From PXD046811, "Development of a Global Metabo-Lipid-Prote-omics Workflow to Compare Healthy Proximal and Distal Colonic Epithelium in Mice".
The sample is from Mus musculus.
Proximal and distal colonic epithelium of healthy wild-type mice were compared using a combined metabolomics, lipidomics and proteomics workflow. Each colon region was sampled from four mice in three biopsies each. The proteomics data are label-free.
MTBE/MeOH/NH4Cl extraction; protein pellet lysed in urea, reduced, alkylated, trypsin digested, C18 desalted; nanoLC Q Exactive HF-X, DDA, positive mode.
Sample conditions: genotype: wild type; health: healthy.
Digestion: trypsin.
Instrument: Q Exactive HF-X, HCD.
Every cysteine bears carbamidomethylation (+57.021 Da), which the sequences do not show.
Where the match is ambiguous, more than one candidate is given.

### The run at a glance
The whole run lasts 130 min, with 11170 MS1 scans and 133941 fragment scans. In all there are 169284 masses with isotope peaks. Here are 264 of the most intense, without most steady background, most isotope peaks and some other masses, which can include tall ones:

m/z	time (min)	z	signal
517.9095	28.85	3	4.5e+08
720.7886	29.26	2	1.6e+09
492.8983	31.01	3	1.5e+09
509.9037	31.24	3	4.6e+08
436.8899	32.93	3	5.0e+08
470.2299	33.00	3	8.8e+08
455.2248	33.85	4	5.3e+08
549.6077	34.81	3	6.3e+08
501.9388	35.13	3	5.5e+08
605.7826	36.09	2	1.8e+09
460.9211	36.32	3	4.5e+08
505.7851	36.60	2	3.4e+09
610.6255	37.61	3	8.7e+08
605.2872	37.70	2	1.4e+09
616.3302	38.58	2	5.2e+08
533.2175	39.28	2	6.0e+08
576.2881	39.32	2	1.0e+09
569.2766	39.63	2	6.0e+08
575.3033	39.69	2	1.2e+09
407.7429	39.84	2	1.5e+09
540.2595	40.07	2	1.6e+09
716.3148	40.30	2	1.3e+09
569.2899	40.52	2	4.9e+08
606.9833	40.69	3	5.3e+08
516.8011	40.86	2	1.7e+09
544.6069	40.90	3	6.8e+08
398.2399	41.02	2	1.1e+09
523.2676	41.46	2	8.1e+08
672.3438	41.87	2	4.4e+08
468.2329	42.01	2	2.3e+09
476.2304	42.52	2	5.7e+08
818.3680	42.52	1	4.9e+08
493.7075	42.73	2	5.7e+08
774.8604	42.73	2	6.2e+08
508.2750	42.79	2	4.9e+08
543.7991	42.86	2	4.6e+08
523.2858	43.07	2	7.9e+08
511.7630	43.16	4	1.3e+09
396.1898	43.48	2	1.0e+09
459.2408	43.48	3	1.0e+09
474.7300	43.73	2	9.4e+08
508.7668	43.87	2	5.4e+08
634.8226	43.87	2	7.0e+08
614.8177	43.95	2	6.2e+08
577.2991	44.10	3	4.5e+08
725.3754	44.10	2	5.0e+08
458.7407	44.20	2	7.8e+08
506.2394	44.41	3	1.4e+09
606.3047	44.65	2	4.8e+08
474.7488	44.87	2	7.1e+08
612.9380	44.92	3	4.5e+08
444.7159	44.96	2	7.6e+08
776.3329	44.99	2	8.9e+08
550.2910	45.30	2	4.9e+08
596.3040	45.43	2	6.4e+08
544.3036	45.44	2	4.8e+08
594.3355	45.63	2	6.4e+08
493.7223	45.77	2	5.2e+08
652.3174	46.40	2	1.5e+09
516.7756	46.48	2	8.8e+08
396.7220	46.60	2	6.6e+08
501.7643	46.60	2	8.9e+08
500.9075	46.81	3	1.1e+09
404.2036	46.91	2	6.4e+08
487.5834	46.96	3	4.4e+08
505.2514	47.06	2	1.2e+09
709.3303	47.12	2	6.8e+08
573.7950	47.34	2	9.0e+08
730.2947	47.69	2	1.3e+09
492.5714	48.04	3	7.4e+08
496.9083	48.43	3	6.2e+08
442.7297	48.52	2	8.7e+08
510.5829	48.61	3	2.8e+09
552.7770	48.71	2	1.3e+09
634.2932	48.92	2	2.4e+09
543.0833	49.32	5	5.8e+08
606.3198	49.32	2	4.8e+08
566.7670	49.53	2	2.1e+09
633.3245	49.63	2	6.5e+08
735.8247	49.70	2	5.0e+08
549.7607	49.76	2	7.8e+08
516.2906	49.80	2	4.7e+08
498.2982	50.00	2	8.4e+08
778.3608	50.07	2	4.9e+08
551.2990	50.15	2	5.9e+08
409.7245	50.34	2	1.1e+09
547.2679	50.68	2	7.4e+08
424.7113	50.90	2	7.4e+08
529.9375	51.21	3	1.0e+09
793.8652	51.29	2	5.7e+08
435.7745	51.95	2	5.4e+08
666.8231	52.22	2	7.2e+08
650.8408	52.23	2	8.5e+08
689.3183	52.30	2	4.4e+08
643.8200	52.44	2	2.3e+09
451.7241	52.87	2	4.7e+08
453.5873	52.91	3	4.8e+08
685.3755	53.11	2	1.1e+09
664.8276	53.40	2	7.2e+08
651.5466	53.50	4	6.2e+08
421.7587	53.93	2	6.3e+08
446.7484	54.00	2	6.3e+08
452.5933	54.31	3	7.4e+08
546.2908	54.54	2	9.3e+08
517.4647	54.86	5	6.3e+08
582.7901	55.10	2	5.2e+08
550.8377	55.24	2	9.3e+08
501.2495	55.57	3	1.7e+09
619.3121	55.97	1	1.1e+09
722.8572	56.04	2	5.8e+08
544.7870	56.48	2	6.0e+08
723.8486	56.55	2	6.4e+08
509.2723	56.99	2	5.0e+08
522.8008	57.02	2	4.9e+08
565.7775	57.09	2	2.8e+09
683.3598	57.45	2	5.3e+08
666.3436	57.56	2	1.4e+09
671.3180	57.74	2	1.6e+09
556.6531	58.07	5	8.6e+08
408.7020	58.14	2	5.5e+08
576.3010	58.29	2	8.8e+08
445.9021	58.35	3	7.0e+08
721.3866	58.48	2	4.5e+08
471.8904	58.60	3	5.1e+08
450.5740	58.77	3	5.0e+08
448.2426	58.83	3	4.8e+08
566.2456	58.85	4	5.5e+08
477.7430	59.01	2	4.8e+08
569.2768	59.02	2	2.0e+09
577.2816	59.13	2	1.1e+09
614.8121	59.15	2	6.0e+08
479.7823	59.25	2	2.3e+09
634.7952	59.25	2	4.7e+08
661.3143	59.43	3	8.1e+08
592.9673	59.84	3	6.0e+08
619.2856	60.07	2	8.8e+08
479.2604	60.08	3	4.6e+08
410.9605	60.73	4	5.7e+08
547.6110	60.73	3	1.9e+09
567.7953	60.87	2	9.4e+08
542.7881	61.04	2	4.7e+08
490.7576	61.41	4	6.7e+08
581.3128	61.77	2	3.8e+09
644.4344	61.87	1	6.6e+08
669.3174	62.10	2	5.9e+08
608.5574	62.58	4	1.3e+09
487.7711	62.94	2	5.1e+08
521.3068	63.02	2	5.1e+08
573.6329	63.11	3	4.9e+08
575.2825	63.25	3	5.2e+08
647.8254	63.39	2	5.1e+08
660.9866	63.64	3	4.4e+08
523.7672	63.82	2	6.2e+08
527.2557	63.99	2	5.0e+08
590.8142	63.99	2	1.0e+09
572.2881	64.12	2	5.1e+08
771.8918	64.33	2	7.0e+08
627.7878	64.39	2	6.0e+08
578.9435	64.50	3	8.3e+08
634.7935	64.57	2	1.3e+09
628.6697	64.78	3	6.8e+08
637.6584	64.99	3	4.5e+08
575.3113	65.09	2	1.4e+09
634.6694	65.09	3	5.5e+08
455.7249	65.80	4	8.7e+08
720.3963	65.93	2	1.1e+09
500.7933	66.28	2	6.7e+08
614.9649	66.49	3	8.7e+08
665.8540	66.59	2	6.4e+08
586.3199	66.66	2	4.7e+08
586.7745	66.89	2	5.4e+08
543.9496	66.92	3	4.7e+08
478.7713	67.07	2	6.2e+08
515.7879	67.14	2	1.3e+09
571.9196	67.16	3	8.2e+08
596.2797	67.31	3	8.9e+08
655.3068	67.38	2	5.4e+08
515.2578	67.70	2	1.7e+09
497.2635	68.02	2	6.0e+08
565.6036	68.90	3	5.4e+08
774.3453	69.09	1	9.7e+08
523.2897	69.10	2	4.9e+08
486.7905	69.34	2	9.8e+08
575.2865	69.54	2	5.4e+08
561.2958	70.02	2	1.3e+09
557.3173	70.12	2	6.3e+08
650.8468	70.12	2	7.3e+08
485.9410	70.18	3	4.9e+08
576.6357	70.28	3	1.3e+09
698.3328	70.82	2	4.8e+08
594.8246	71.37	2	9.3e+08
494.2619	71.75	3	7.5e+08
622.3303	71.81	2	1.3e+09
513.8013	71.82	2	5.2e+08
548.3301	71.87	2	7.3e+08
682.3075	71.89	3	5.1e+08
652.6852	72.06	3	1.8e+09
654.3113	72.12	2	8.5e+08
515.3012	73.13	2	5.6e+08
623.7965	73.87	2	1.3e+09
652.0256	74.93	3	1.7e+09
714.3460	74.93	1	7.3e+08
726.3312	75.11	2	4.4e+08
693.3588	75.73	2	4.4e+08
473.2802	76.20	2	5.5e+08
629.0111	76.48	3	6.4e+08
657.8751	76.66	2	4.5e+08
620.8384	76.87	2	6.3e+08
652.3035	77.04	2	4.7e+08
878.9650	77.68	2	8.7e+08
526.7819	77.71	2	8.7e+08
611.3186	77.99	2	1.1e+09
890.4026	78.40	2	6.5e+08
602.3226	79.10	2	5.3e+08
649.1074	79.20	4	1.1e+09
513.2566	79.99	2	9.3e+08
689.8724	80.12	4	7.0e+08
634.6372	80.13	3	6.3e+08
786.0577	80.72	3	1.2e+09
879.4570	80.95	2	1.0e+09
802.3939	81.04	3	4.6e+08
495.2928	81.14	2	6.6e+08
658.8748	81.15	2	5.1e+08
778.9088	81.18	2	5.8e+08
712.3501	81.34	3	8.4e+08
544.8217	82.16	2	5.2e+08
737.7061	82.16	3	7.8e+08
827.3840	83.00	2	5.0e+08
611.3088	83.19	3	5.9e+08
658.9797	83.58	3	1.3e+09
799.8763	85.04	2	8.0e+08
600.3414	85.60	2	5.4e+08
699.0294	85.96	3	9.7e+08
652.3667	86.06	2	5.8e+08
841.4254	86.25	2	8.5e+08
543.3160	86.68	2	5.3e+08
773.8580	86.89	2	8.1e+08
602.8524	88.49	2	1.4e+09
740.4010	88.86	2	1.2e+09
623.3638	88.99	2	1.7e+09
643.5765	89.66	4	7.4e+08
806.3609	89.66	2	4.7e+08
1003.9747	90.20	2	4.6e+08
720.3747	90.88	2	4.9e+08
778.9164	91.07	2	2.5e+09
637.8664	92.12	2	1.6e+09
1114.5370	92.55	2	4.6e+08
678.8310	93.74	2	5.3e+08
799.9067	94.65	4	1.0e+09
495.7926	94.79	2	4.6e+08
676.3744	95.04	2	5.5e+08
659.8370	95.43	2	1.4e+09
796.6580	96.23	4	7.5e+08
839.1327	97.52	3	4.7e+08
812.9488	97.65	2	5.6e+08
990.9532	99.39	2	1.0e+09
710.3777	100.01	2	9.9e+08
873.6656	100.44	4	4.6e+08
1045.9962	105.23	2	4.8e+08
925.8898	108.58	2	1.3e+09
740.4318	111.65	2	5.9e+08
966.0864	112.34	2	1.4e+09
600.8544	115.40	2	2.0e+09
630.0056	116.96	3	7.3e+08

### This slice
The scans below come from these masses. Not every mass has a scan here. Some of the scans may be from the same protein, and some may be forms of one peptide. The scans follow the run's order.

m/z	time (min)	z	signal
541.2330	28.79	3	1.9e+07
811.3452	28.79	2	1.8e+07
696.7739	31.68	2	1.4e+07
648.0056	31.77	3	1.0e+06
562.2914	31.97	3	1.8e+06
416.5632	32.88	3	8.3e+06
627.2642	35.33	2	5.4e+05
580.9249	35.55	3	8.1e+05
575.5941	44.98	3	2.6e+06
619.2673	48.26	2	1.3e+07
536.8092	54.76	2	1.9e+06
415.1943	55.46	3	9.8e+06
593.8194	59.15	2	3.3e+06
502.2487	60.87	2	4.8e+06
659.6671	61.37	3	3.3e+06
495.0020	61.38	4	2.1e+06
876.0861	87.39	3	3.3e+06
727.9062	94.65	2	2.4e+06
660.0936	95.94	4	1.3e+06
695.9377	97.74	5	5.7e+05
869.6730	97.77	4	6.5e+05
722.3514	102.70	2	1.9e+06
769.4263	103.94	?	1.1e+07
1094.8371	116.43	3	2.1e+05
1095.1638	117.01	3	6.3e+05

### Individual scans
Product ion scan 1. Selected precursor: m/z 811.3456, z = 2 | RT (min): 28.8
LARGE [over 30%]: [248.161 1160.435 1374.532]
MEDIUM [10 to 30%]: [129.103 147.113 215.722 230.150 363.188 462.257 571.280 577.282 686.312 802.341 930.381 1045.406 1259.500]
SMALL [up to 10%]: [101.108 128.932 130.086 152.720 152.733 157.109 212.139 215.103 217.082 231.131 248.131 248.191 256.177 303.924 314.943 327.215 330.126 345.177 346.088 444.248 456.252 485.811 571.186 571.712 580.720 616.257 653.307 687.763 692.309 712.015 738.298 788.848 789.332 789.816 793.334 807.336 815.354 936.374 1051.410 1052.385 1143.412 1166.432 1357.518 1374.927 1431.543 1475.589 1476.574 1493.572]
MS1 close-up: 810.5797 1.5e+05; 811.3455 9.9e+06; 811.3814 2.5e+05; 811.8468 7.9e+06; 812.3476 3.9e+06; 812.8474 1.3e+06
Peak assignments: y2 248.161; b12 1374.532; b10 1160.435; y3 363.188; parent-18^2 802.341; y1 147.113; y4 462.257; y1-18 129.103; b9 1045.406; b5 571.280; b11 1259.500; b8 930.381; b6 686.312; y5 577.282; y2-18 230.150; y6 692.309; y1-17 130.086; b13 1475.589; y9 1051.410; b7 815.354; y8 936.374; b4 456.252; b10^2 580.720; y3-18 345.177; y7-18 789.332; b3 327.215; y7 807.336; b12^2 687.763; y10 1166.432; b13^2 738.298; internal DT 217.082; internal DV 215.103; y4-18 444.248; y2-17 231.131; b2 256.177; b10-17 1143.412; internal DDD 346.088; b10-18^2 571.712; imm K 101.108
Candidates, best first:
1. RVAEDDEDDDVDTK 0.99
Source protein: Prothymosin alpha (Ptma, P26350)

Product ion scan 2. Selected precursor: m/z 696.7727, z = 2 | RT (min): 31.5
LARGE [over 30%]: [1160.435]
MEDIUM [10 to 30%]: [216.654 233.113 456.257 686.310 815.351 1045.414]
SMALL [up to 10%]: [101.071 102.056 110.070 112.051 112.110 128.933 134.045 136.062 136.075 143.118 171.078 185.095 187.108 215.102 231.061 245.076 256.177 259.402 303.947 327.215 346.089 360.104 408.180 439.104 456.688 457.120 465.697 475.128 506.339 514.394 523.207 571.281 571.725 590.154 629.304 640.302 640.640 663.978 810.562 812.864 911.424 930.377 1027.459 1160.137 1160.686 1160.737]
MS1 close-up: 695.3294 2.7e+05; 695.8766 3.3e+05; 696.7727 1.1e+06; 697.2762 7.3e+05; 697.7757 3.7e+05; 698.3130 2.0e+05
Against scan 1, this peptide measures about 229.15 Da lighter. Shared peaks include scan 1's b3, b4, b5, b6, b7, b8, b9 and b10. Moved by the same mass: that scan's y3 to 134.045 (y1 here), y4 to 233.113 (y2 here).
Peak assignments: b10 1160.435; b7 815.351; b6 686.310; b4 456.257; y2 233.113; b9 1045.414; b5 571.281; internal DDD 346.089; b8 930.377; b3 327.215; internal DD 231.061; b2 256.177; y1 134.045; y2-18 215.102; b9^2 523.207; imm E 102.056; internal ED 245.076; b8-18^2 456.688; b8^2 465.697; internal DDED 475.128; internal EDD 360.104; b7^2 408.180
Candidates, best first:
1. RVAEDDEDDDVD 0.99
Source protein: Prothymosin alpha (Ptma, P26350)

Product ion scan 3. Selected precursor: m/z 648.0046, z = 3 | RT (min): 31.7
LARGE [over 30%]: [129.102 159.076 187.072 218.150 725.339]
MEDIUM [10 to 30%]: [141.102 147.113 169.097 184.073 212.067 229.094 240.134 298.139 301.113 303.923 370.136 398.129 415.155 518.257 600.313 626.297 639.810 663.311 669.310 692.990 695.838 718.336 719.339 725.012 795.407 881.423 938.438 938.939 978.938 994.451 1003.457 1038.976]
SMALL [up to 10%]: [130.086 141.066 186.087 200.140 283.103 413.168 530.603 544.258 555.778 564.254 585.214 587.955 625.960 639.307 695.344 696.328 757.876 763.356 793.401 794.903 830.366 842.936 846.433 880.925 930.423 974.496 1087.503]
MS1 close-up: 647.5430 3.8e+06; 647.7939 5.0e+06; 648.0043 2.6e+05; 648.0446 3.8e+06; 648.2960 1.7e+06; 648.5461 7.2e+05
Peak assignments: y11^2 600.313; b2-18 240.134; y15^2 793.401; y16^2 842.936; y14^2 757.876; y9 974.496
Candidates, best first:
1. EKVASVEPQGQEVSGNKR 0.90
Source protein: Myomegalin (Pde4dip, Q80YT7)

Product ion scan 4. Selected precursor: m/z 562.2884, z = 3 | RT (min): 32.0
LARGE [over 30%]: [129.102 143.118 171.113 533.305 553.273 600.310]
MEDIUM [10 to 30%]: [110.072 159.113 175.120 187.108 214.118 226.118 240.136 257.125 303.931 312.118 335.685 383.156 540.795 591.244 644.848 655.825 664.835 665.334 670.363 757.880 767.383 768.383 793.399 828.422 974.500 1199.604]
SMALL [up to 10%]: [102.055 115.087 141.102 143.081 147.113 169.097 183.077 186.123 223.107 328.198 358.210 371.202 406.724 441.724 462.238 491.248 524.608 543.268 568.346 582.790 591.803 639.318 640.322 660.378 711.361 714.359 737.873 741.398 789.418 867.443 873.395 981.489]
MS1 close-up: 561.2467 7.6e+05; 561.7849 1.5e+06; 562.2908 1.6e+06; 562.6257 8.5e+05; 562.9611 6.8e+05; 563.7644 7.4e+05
Against scan 3, this peptide measures about 257.15 Da lighter. The peaks in common include that scan's y9, y11^2, y14^2 and y15^2. Shifted by that mass, divided by the ion's charge: that scan's y16^2 to 714.359 (y13^2 here).
Peak assignments: y11^2 600.310; a2 143.118; b2 171.113; b8 768.383; y14^2 757.880; y12-18^2 655.825; y1 175.120; y11 1199.604; y12^2 M+1 665.334; y12^2 664.835; y15^2 793.399; y9 974.500; b3-18 240.136; y13^2 714.359; y7 789.418; imm E 102.055; y6 660.378; y10-17^2 543.268; b7 711.361; y11-17^2 591.803
Candidates, best first:
1. VASVEPQGQEVSGNKR 0.90
Source protein: Myomegalin (Pde4dip, Q80YT7)

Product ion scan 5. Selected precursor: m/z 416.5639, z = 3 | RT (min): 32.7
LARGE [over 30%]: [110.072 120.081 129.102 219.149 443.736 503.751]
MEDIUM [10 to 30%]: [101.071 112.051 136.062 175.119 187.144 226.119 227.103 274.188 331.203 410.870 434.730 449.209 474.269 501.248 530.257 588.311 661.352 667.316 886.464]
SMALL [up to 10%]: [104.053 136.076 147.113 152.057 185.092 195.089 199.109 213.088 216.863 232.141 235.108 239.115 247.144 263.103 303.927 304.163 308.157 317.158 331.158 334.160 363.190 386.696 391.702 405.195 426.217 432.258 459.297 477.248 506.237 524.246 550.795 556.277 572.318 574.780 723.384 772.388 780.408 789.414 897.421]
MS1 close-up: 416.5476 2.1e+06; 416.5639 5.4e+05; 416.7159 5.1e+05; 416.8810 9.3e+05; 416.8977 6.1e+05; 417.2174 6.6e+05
Peak assignments: imm H 110.072; y8^2 503.751; y4 530.257; y1 175.119; y5 667.316; y5^2 334.160; y2 304.163; y6 780.408; internal PEIH 477.248
Candidates, best first:
1. IKPEIHPEER 0.99
Source protein: Cold shock domain-containing protein E1 (Csde1, Q91W50)

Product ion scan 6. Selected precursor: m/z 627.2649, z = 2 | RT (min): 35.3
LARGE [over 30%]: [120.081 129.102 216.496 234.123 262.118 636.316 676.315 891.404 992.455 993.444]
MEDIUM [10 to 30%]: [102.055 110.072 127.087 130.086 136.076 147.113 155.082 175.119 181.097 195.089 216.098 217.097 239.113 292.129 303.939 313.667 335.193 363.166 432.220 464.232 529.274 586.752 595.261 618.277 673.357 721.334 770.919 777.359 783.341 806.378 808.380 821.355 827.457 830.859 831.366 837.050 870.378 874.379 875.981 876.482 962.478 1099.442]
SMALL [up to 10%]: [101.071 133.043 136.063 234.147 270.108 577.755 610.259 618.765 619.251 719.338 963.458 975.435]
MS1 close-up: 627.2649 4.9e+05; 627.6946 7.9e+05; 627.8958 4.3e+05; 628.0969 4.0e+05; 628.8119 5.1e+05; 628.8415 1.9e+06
Peak assignments: imm F 120.081; y6 636.316; a2 127.087; y1 175.119; y4 432.220; b2 155.082; y7 783.341; y8 870.378; imm E 102.055; y8-64 806.378; y10 1099.442; b3 270.108
Candidates, best first:
1. GPDNSM(+15.99)GFGAER 0.90
Source protein: Cold shock domain-containing protein E1 (Csde1, Q91W50)
Further peaks fit a co-eluting peptide: NFTNTPDESTK, charge 2, m/z 627.29; its peaks: y1 147.113; b2 262.118; y3 335.193; b3 363.166; y4 464.232; y6 676.315; y7 777.359; y8 891.404; y9 992.455

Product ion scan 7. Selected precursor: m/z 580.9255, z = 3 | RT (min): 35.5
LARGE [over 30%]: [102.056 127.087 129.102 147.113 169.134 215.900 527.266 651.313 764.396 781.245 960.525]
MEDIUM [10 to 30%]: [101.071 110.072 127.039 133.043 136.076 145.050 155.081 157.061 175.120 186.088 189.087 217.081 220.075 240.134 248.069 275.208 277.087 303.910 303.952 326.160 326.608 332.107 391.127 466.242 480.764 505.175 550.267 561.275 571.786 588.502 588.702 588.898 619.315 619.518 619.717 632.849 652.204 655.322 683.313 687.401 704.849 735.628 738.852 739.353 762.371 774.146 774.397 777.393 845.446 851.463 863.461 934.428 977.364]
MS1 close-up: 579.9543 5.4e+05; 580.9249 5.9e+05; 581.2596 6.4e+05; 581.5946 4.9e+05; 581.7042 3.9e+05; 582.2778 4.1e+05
Peak assignments: y1-18 129.102; y6 764.396; y5 651.313; imm E 102.056; b6 781.245; y8 960.525; y1 147.113; y2 275.208; y8^2 480.764; a1 133.043; y7 863.461; b4 505.175; a2 220.075; imm Q 101.071; b5 652.204; y11^2 683.313; b2 248.069; y12-17^2 M+1 739.353; y7-18 845.446; y12-17^2 738.852; y4 550.267; y5^2 326.160; b8 977.364
Candidates, best first:
1. CSQEM(+15.99)EPVITCDKK 0.99
Source protein: Epsilon-sarcoglycan (Sgce, O70258)

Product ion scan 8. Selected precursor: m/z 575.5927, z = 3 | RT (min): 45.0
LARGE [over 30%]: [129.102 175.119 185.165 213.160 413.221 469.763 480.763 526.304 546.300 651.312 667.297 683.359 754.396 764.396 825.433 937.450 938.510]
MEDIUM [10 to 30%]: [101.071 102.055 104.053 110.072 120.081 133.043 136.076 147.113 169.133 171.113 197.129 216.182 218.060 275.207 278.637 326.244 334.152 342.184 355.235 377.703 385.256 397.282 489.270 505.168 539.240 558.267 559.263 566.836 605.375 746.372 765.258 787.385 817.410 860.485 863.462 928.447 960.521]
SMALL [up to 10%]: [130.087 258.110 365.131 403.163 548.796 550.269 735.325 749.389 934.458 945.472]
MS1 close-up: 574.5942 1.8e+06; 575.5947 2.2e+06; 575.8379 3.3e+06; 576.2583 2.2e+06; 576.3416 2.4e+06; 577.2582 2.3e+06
Against scan 7, this peptide measures about 16.00 Da lighter. Recurring here: scan 7's y1, y2, y4, y5, y6, y7, y8 and y8^2. Moved by the same mass: scan 7's b6 to 765.258.
Peak assignments: y1-18 129.102; y6 764.396; y5 651.312; y8^2 480.763; y8 960.521; imm Q 101.071; imm E 102.055; b4 505.168; y1 147.113; a1 133.043; b6 765.258; y2 275.207; y7 863.462; imm M 104.053; y4 550.269; y1-17 130.087
Candidates, best first:
1. CSQEMEPVITCDKK 0.99
Source protein: Epsilon-sarcoglycan (Sgce, O70258)
Further peaks fit a co-eluting peptide: VLIAAHGNSLR, charge 2, m/z 575.84; its peaks: y1 175.119; b2 213.160; b3 326.244; b4 397.282; y5 546.300; b6 605.375; y6 683.359; y7 754.396; y8 825.433; y9 938.510

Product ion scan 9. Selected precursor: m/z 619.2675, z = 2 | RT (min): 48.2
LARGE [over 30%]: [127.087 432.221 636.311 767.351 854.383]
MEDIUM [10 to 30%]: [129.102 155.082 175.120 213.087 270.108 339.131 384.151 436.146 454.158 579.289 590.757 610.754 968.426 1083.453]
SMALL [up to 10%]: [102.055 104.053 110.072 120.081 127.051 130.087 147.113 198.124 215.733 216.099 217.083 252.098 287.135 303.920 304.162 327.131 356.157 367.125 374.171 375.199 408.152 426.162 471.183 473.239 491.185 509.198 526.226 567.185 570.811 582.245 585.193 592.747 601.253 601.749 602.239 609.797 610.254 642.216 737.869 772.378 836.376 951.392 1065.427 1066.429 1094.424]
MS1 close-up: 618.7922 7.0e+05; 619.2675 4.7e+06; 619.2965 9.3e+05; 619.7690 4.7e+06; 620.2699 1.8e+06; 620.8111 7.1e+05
Relative to scan 6, the neutral mass is about 15.99 Da lighter. The peaks in common include that scan's b2, b3, y1, y4 and y6. Shifted by that mass: scan 6's y7 to 767.351, y8 to 854.383, y10 to 1083.453.
Peak assignments: y6 636.311; y7 767.351; y8 854.383; a2 127.087; y4 432.221; b3 270.108; y9 968.426; y10 1083.453; b2 155.082; y5 579.289; y1 175.120; parent-17^2 610.754; b5-17 454.158; b4 384.151; internal PD 213.087; y11^2 590.757; b4-17 367.125; internal PDN 327.131; b5 471.183; b3-18 252.098; y2 304.162; y10-17 1066.429; imm F 120.081; y11-17^2 582.245; y3 375.199; b6-17 585.193; b7-17 642.216; imm M 104.053; y9-17 951.392; a4 356.157; y8-18 836.376; imm E 102.055; y2-17 287.135
Candidates, best first:
1. GPDNSMGFGAER 0.99
Source protein: Cold shock domain-containing protein E1 (Csde1, Q91W50)

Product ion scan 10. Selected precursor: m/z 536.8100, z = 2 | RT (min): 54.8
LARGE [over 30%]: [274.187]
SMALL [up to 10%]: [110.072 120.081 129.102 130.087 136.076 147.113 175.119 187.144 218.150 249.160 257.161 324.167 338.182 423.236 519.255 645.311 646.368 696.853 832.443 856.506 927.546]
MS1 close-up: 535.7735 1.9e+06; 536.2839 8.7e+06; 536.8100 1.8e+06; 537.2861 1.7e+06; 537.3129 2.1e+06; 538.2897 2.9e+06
Peak assignments: y1 175.119
Candidates, best first:
1. TRLEEVLGR 0.60
2. KQALLSQER 0.15
More than one sequence is compatible with the scan.
Source protein: Myomegalin (Pde4dip, Q80YT7), if the peptide is right

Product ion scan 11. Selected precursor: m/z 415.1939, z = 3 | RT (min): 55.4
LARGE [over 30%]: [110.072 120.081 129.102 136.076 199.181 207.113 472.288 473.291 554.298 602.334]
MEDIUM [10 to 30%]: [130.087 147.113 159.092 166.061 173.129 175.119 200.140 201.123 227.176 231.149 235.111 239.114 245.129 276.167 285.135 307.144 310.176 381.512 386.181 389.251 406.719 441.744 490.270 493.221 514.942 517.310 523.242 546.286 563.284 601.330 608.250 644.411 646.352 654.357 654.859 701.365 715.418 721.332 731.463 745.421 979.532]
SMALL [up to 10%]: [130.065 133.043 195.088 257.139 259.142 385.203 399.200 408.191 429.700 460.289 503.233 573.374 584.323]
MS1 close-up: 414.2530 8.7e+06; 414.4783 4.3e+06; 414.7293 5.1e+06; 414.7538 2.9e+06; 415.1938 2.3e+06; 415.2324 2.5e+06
Peak assignments: y1-18 129.102; imm F 120.081; imm H 110.072; y4 608.250; y1 147.113; y2 307.144; b2 239.114; y8^3 381.512; y1-17 130.087; y3 493.221; b4 523.242; imm W 159.092; b3 386.181; y5 721.332; y6^2 429.700; y7^2 503.233; imm C(cam) 133.043
Candidates, best first:
1. THFHIDWCK 0.99
Source protein: Epsilon-sarcoglycan (Sgce, O70258)

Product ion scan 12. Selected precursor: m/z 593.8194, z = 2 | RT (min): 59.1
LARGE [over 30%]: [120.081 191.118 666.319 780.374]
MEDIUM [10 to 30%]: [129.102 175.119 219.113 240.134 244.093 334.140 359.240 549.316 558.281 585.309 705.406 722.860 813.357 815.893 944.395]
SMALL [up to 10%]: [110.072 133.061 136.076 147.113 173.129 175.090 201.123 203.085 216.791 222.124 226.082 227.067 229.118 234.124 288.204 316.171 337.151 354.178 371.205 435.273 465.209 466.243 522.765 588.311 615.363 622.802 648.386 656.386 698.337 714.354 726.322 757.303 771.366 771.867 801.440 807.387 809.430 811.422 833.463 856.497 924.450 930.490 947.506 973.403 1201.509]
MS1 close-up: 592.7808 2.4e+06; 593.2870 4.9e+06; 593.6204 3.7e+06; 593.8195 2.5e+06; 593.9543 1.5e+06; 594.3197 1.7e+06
Peak assignments: imm F 120.081; y1 175.119; y6 705.406; b2 240.134; y4 549.316; parent-17^2 585.309; y7 833.463; y8 947.506; b3-17 337.151; y2 288.204; y5 648.386; y3 435.273; b3 354.178; internal KNQ 371.205; b2-18 222.124; b4-17 465.209; y8-17 930.490
Candidates, best first:
1. (-17.03)-QKNQGVNFLR 0.99
Source protein: Charged multivesicular body protein 1B1 (Chmp1b1, Q99LU0)
Further peaks fit a co-eluting peptide: DQMSMEGFSR, charge 2, m/z 594.25; its peaks: b2 244.093; y4 466.243; y6 726.322; y7 813.357; y8 944.395

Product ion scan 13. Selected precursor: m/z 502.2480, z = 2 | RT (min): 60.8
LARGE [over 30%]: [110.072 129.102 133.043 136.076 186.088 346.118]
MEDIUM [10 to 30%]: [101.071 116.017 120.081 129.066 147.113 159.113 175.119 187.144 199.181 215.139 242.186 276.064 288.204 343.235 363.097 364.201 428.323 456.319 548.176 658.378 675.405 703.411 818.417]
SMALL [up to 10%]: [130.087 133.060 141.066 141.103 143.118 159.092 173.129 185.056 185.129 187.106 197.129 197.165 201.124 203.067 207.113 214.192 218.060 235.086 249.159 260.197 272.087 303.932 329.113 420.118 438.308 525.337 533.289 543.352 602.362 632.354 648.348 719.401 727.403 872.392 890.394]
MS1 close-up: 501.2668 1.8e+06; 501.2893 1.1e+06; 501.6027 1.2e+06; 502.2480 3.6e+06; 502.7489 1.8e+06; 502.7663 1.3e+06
Peak assignments: y1-18 129.102; b2 186.088; y8 818.417; a1 101.071; y1 147.113; y1-17 130.087; y6 632.354
Candidates, best first:
1. QGGEPASVMK 0.35
Source protein: Oxysterol-binding protein-related protein 11 (Osbpl11, Q8CI95), if the peptide is right

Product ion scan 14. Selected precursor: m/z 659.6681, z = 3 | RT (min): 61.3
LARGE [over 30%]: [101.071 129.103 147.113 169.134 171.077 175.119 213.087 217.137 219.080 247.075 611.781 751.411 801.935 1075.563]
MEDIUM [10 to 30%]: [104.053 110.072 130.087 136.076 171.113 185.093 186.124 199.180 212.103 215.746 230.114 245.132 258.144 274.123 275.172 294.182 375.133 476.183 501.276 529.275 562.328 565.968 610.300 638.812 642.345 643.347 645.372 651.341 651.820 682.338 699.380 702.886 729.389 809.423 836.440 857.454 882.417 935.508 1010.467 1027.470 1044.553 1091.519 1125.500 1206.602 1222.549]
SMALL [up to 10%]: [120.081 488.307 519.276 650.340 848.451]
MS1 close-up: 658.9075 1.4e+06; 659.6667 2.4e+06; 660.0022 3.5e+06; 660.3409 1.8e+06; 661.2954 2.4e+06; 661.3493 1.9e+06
Peak assignments: y13^2 751.411; a2 219.080; y1-18 129.103; y14^2 801.935; imm Q 101.071; y1 147.113; b2 247.075; y15-17^2 857.454; y7 836.440; y11^2 645.372; b3 375.133; imm M 104.053; imm H 110.072; y6 699.380; y1-17 130.087; y2-17 258.144; b4 476.183; y2 275.172; y12^2 702.886; y8 935.508
Candidates, best first:
1. DMQTPDIQLVHHSSIQK 0.99
Source protein: Epsilon-sarcoglycan (Sgce, O70258)

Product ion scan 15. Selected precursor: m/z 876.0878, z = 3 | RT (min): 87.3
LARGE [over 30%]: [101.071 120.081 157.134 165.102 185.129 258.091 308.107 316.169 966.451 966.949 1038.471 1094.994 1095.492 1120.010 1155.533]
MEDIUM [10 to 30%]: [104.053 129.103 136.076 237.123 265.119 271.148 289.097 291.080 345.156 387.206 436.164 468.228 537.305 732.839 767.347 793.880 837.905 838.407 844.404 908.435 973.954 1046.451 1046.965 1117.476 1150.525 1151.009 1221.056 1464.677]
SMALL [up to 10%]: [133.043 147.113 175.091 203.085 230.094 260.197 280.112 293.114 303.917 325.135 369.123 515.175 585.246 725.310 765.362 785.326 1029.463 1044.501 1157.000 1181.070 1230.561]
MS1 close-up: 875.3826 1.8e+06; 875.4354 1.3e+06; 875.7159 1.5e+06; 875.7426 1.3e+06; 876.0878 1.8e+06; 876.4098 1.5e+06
Peak assignments: none made
Candidates, best first: no peptide assigned
Several fragments fit a peptide of similar m/z: FCQPCPCPLPHLANFAESCYR, charge 3, m/z 875.39; its peaks: b2 308.107; b3 436.164; y4 585.246; y6 785.326; y9 1117.476; y10 1230.561; y12 1464.677

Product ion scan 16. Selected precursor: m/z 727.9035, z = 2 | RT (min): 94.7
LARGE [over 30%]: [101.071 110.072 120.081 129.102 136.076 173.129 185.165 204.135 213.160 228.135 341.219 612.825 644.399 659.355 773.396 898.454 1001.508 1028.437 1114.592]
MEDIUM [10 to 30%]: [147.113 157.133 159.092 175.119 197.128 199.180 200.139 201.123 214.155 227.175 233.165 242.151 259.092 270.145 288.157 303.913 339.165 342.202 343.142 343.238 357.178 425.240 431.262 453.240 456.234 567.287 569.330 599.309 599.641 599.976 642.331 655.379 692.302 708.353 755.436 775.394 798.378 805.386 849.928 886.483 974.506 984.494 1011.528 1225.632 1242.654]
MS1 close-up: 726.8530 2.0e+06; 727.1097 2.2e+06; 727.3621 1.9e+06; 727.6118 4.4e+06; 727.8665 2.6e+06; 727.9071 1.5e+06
Peak assignments: none made
Candidates, best first: not identified

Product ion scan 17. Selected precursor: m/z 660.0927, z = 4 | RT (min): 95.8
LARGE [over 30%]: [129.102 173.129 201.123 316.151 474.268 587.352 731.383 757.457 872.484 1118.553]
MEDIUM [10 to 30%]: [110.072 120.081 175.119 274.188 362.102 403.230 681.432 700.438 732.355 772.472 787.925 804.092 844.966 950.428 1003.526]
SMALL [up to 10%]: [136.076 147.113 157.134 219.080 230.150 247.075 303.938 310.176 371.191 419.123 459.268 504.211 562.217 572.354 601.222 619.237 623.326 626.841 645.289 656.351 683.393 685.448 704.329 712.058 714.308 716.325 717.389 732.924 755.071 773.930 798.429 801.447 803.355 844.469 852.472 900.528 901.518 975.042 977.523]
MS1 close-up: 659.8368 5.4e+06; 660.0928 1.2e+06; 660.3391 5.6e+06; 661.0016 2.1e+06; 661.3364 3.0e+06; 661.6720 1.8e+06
Peak assignments: b13^2 731.383; y1-18 129.102; b2-17^2 120.081; b14^2 787.925; y8 950.428; b15^2 M+1 844.966; imm H 110.072; y7 803.355; imm Y 136.076; y5 645.289; b15^2 844.469; y6 716.325; b8 977.523; y1 147.113; y2 310.176
Candidates, best first:
1. RVGLVEWHPTTANILFSAGYDYK 0.90
Source protein: Coronin-2A (Coro2a, Q8C0P5)
Further peaks fit a co-eluting peptide: SLDMDGIIAEVR, charge 2, m/z 659.84; its peaks: y1 175.119; b2 201.123; y2 274.188; b3 316.151; y3 403.230; y4 474.268; b5 562.217; y5 587.352; b6 619.237; y6 700.438; y7 757.457; y8 872.484; y9 1003.526; y10 1118.553

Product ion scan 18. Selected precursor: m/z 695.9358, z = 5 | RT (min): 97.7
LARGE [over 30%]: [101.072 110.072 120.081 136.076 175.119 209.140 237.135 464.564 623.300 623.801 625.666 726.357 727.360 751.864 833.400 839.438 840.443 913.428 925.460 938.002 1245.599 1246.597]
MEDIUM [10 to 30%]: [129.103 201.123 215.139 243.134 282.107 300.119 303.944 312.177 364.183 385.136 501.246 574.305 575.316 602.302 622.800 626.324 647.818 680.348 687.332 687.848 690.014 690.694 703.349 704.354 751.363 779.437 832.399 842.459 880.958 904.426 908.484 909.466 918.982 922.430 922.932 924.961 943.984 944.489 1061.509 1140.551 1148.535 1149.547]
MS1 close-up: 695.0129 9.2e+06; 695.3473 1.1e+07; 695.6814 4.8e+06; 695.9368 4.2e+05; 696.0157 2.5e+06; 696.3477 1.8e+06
Peak assignments: imm F 120.081; y12^3 464.564; imm Y 136.076; imm H 110.072; y1 175.119; y13-17^2 751.864; b15-18^2 913.428; imm Q 101.072; b15^2 M+1 922.932; internal PGDD 385.136; a2 215.139; y7 908.484; y6 779.437; b15^2 922.430; y11^2 647.818; y13-18^2 751.363; b2 243.134; y12-18^2 687.332
Candidates, best first:
1. EIFFHYSEFKGDLETLQPGDDVEFTIKDR 0.90
Source protein: Cold shock domain-containing protein E1 (Csde1, Q91W50)
Further peaks fit a co-eluting peptide: HVINFDLPSDIEEYVHR, charge 3, m/z 695.01; its peaks: b2 237.135; y2 312.177; y5 703.349; b6 726.357; y6 832.399; b7 839.438

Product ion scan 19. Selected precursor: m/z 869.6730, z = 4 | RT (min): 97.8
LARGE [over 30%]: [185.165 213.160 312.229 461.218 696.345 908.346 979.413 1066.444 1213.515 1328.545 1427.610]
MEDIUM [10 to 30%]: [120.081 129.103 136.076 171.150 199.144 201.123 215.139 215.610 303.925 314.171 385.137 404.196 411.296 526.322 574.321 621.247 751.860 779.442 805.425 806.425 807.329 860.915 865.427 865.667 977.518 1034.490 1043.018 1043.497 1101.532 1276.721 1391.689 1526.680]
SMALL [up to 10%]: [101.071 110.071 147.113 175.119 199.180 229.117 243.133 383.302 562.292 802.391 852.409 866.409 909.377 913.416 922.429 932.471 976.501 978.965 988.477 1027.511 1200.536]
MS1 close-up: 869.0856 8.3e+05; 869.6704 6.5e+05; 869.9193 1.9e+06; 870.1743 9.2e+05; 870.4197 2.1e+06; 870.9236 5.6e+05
The same neutral mass as scan 18, at another charge and at about the same time. Shared peaks include scan 18's b2, b15^2, y1 and y6.
Peak assignments: y12^2 696.345; imm F 120.081; y12 1391.689; imm Y 136.076; parent-17^4 865.427; a2 215.139; y13-17^2 751.860; internal PGDD 385.137; y6 779.442; b17-17^2 1034.490; y1 175.119; b15^2 922.429; b15-18^2 913.416; b2 243.133; imm Q 101.071; b9 1200.536; b16^2 978.965; imm H 110.071
Candidates, best first:
1. EIFFHYSEFKGDLETLQPGDDVEFTIKDR 0.90
Source protein: Cold shock domain-containing protein E1 (Csde1, Q91W50)
Further peaks fit a co-eluting peptide: LVVVDFSATWCGPCK, charge 2, m/z 869.92; its peaks: y1 147.113; b2 213.160; b3 312.229; y3 404.196; b4 411.296; y4 461.218; b5 526.322; y5 621.247; y6 807.329; y8 979.413; y9 1066.444; y10 1213.515; y11 1328.545; y12 1427.610; y13 1526.680

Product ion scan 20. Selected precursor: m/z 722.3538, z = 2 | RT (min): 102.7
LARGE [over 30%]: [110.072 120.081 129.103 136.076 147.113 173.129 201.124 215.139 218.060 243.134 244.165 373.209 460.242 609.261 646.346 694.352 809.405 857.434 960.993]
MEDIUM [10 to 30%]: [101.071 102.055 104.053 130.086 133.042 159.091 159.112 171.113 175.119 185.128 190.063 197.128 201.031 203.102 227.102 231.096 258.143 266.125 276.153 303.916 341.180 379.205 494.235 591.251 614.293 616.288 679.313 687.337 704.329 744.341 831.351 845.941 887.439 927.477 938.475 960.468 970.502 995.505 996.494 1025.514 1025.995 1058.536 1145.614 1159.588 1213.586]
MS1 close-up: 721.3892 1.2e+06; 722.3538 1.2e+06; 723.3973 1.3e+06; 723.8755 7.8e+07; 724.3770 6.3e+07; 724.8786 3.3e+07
Peak assignments: imm F 120.081; imm Y 136.076; y6 857.434; imm Q 101.071; imm M 104.053; y5 744.341; y1 175.119; b2 231.096; y7 970.502; y4 616.288; y9 1213.586; imm E 102.055; a2 203.102
Candidates, best first:
1. TENELLQMFYR 0.99
Source protein: Coronin-2A (Coro2a, Q8C0P5)

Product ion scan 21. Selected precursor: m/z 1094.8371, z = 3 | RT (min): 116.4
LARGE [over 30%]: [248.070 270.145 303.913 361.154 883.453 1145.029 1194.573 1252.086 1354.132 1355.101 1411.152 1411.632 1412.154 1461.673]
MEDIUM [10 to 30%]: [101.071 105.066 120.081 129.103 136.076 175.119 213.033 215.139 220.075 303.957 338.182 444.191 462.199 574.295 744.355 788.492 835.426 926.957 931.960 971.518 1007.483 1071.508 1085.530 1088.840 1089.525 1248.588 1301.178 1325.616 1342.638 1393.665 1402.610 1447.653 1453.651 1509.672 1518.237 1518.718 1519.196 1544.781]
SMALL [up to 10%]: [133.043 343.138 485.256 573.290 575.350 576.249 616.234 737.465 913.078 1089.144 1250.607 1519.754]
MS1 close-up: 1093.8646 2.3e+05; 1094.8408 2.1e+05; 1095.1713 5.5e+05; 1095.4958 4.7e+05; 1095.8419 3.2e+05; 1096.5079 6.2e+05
Peak assignments: b2 248.070; y14^2 883.453; y20^2 1252.086; y22^2 1354.132; b3 361.154; y18^2 1145.029; y24^2 1461.673; y23^2 1411.152; y19^2 1194.573; imm Y 136.076; y21^2 1325.616; imm F 120.081; b4-18 444.191; internal LT 215.139; y15^2 926.957; a2 220.075; y1 175.119; b4 462.199; y17^2 1071.508; y25^2 1518.237; y5 744.355; parent-18^3 1088.840; y10 1342.638; y2 338.182; imm Q 101.071; b6-17 616.234; b5 576.249; y3 485.256; parent-17^3 1089.144; imm C(cam) 133.043; b3-18 343.138
Candidates, best first:
1. SCLTNGFDVFECSPPKTENELLQMFYR 0.99
Source protein: Coronin-2A (Coro2a, Q8C0P5)

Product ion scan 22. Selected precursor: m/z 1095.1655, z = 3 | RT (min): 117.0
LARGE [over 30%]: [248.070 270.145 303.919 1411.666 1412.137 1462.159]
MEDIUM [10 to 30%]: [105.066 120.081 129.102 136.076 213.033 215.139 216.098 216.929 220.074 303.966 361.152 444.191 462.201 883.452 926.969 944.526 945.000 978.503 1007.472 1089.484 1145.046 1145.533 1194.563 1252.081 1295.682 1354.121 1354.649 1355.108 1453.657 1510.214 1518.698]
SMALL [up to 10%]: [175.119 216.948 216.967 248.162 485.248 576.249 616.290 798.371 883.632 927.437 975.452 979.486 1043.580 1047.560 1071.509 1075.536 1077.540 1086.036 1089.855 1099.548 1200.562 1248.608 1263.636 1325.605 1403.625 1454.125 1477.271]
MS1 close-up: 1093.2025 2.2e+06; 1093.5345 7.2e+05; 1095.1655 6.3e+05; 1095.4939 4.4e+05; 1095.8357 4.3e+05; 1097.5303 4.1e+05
Relative to scan 21, the neutral mass is about 0.99 Da heavier. Recurring here: that scan's y14^2, y15^2, y17^2, y18^2, y19^2, y20^2, y21^2 and y22^2. Moved by the same mass, divided by the ion's charge: scan 21's y23^2 to 1411.666, y24^2 to 1462.159, y25^2 to 1518.698.
Peak assignments: b2 248.070; y23^2 1411.666; y24^2 1462.159; y14^2 883.452; y18^2 1145.046; b3 361.152; b4 462.201; y22^2 1354.121; parent-17^3 1089.484; y25^2 1518.698; y15^2 926.969; y20^2 1252.081; y19^2 1194.563; imm Y 136.076; a2 220.074; b4-18 444.191; y24-17^2 1453.657; imm F 120.081; internal LT 215.139; y25-17^2 1510.214; y4 616.290; y21^2 1325.605; y17^2 1071.509; y8 1099.548; y1 175.119; y3 485.248
Candidates, best first:
1. SCLTN(+0.98)GFDVFECSPPKTENELLQMFYR 0.95
Source protein: Coronin-2A (Coro2a, Q8C0P5)

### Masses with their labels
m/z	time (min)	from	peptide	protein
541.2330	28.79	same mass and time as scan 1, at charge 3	RVAEDDEDDDVDTK	Ptma
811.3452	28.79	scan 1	RVAEDDEDDDVDTK	Ptma
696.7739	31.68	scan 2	RVAEDDEDDDVD	Ptma
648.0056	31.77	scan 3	EKVASVEPQGQEVSGNKR	Pde4dip
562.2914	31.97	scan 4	VASVEPQGQEVSGNKR	Pde4dip
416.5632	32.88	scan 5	IKPEIHPEER	Csde1
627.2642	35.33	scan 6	GPDNSM(+15.99)GFGAER	Csde1
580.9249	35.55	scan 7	CSQEM(+15.99)EPVITCDKK	Sgce
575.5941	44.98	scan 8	CSQEMEPVITCDKK	Sgce
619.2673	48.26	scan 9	GPDNSMGFGAER	Csde1
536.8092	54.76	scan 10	TRLEEVLGR (uncertain)	Pde4dip, if the peptide is right
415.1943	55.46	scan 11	THFHIDWCK	Sgce
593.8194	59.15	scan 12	(-17.03)-QKNQGVNFLR	Chmp1b1
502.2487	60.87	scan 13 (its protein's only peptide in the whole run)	QGGEPASVMK (only a guess)	Osbpl11, if the peptide is right (rests on one peptide)
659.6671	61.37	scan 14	DMQTPDIQLVHHSSIQK	Sgce
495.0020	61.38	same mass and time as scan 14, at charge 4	DMQTPDIQLVHHSSIQK	Sgce
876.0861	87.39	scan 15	unknown	-
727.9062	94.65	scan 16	unknown	-
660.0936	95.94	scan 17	RVGLVEWHPTTANILFSAGYDYK	Coro2a
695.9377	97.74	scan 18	EIFFHYSEFKGDLETLQPGDDVEFTIKDR	Csde1
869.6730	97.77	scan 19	EIFFHYSEFKGDLETLQPGDDVEFTIKDR	Csde1
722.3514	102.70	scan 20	TENELLQMFYR	Coro2a
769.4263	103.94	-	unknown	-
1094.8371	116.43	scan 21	SCLTNGFDVFECSPPKTENELLQMFYR	Coro2a
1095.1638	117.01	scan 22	SCLTN(+0.98)GFDVFECSPPKTENELLQMFYR	Coro2a

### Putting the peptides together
- Scans 1 and 2: 2 peptides of Prothymosin alpha (Ptma, P26350). These scans cover residues 90-103 of its 111 residues.
- Scans 3 and 4: 2 peptides of Myomegalin (Pde4dip, Q80YT7). These scans cover residues 841-858 of its 2224 residues. Scan 10 may belong here too.
- Scans 5, 6, 9, 18 and 19: 3 peptides of Cold shock domain-containing protein E1 (Csde1, Q91W50). These scans cover residues 90-99, 208-236 and 778-789 of its 798 residues.
- Scans 7, 8, 11 and 14: 3 peptides of Epsilon-sarcoglycan (Sgce, O70258). These scans cover residues 248-261, 264-272 and 350-366 of its 437 residues.
- Scans 17, 20, 21 and 22: 3 peptides of Coronin-2A (Coro2a, Q8C0P5). These scans cover residues 134-156 and 462-488 of its 524 residues.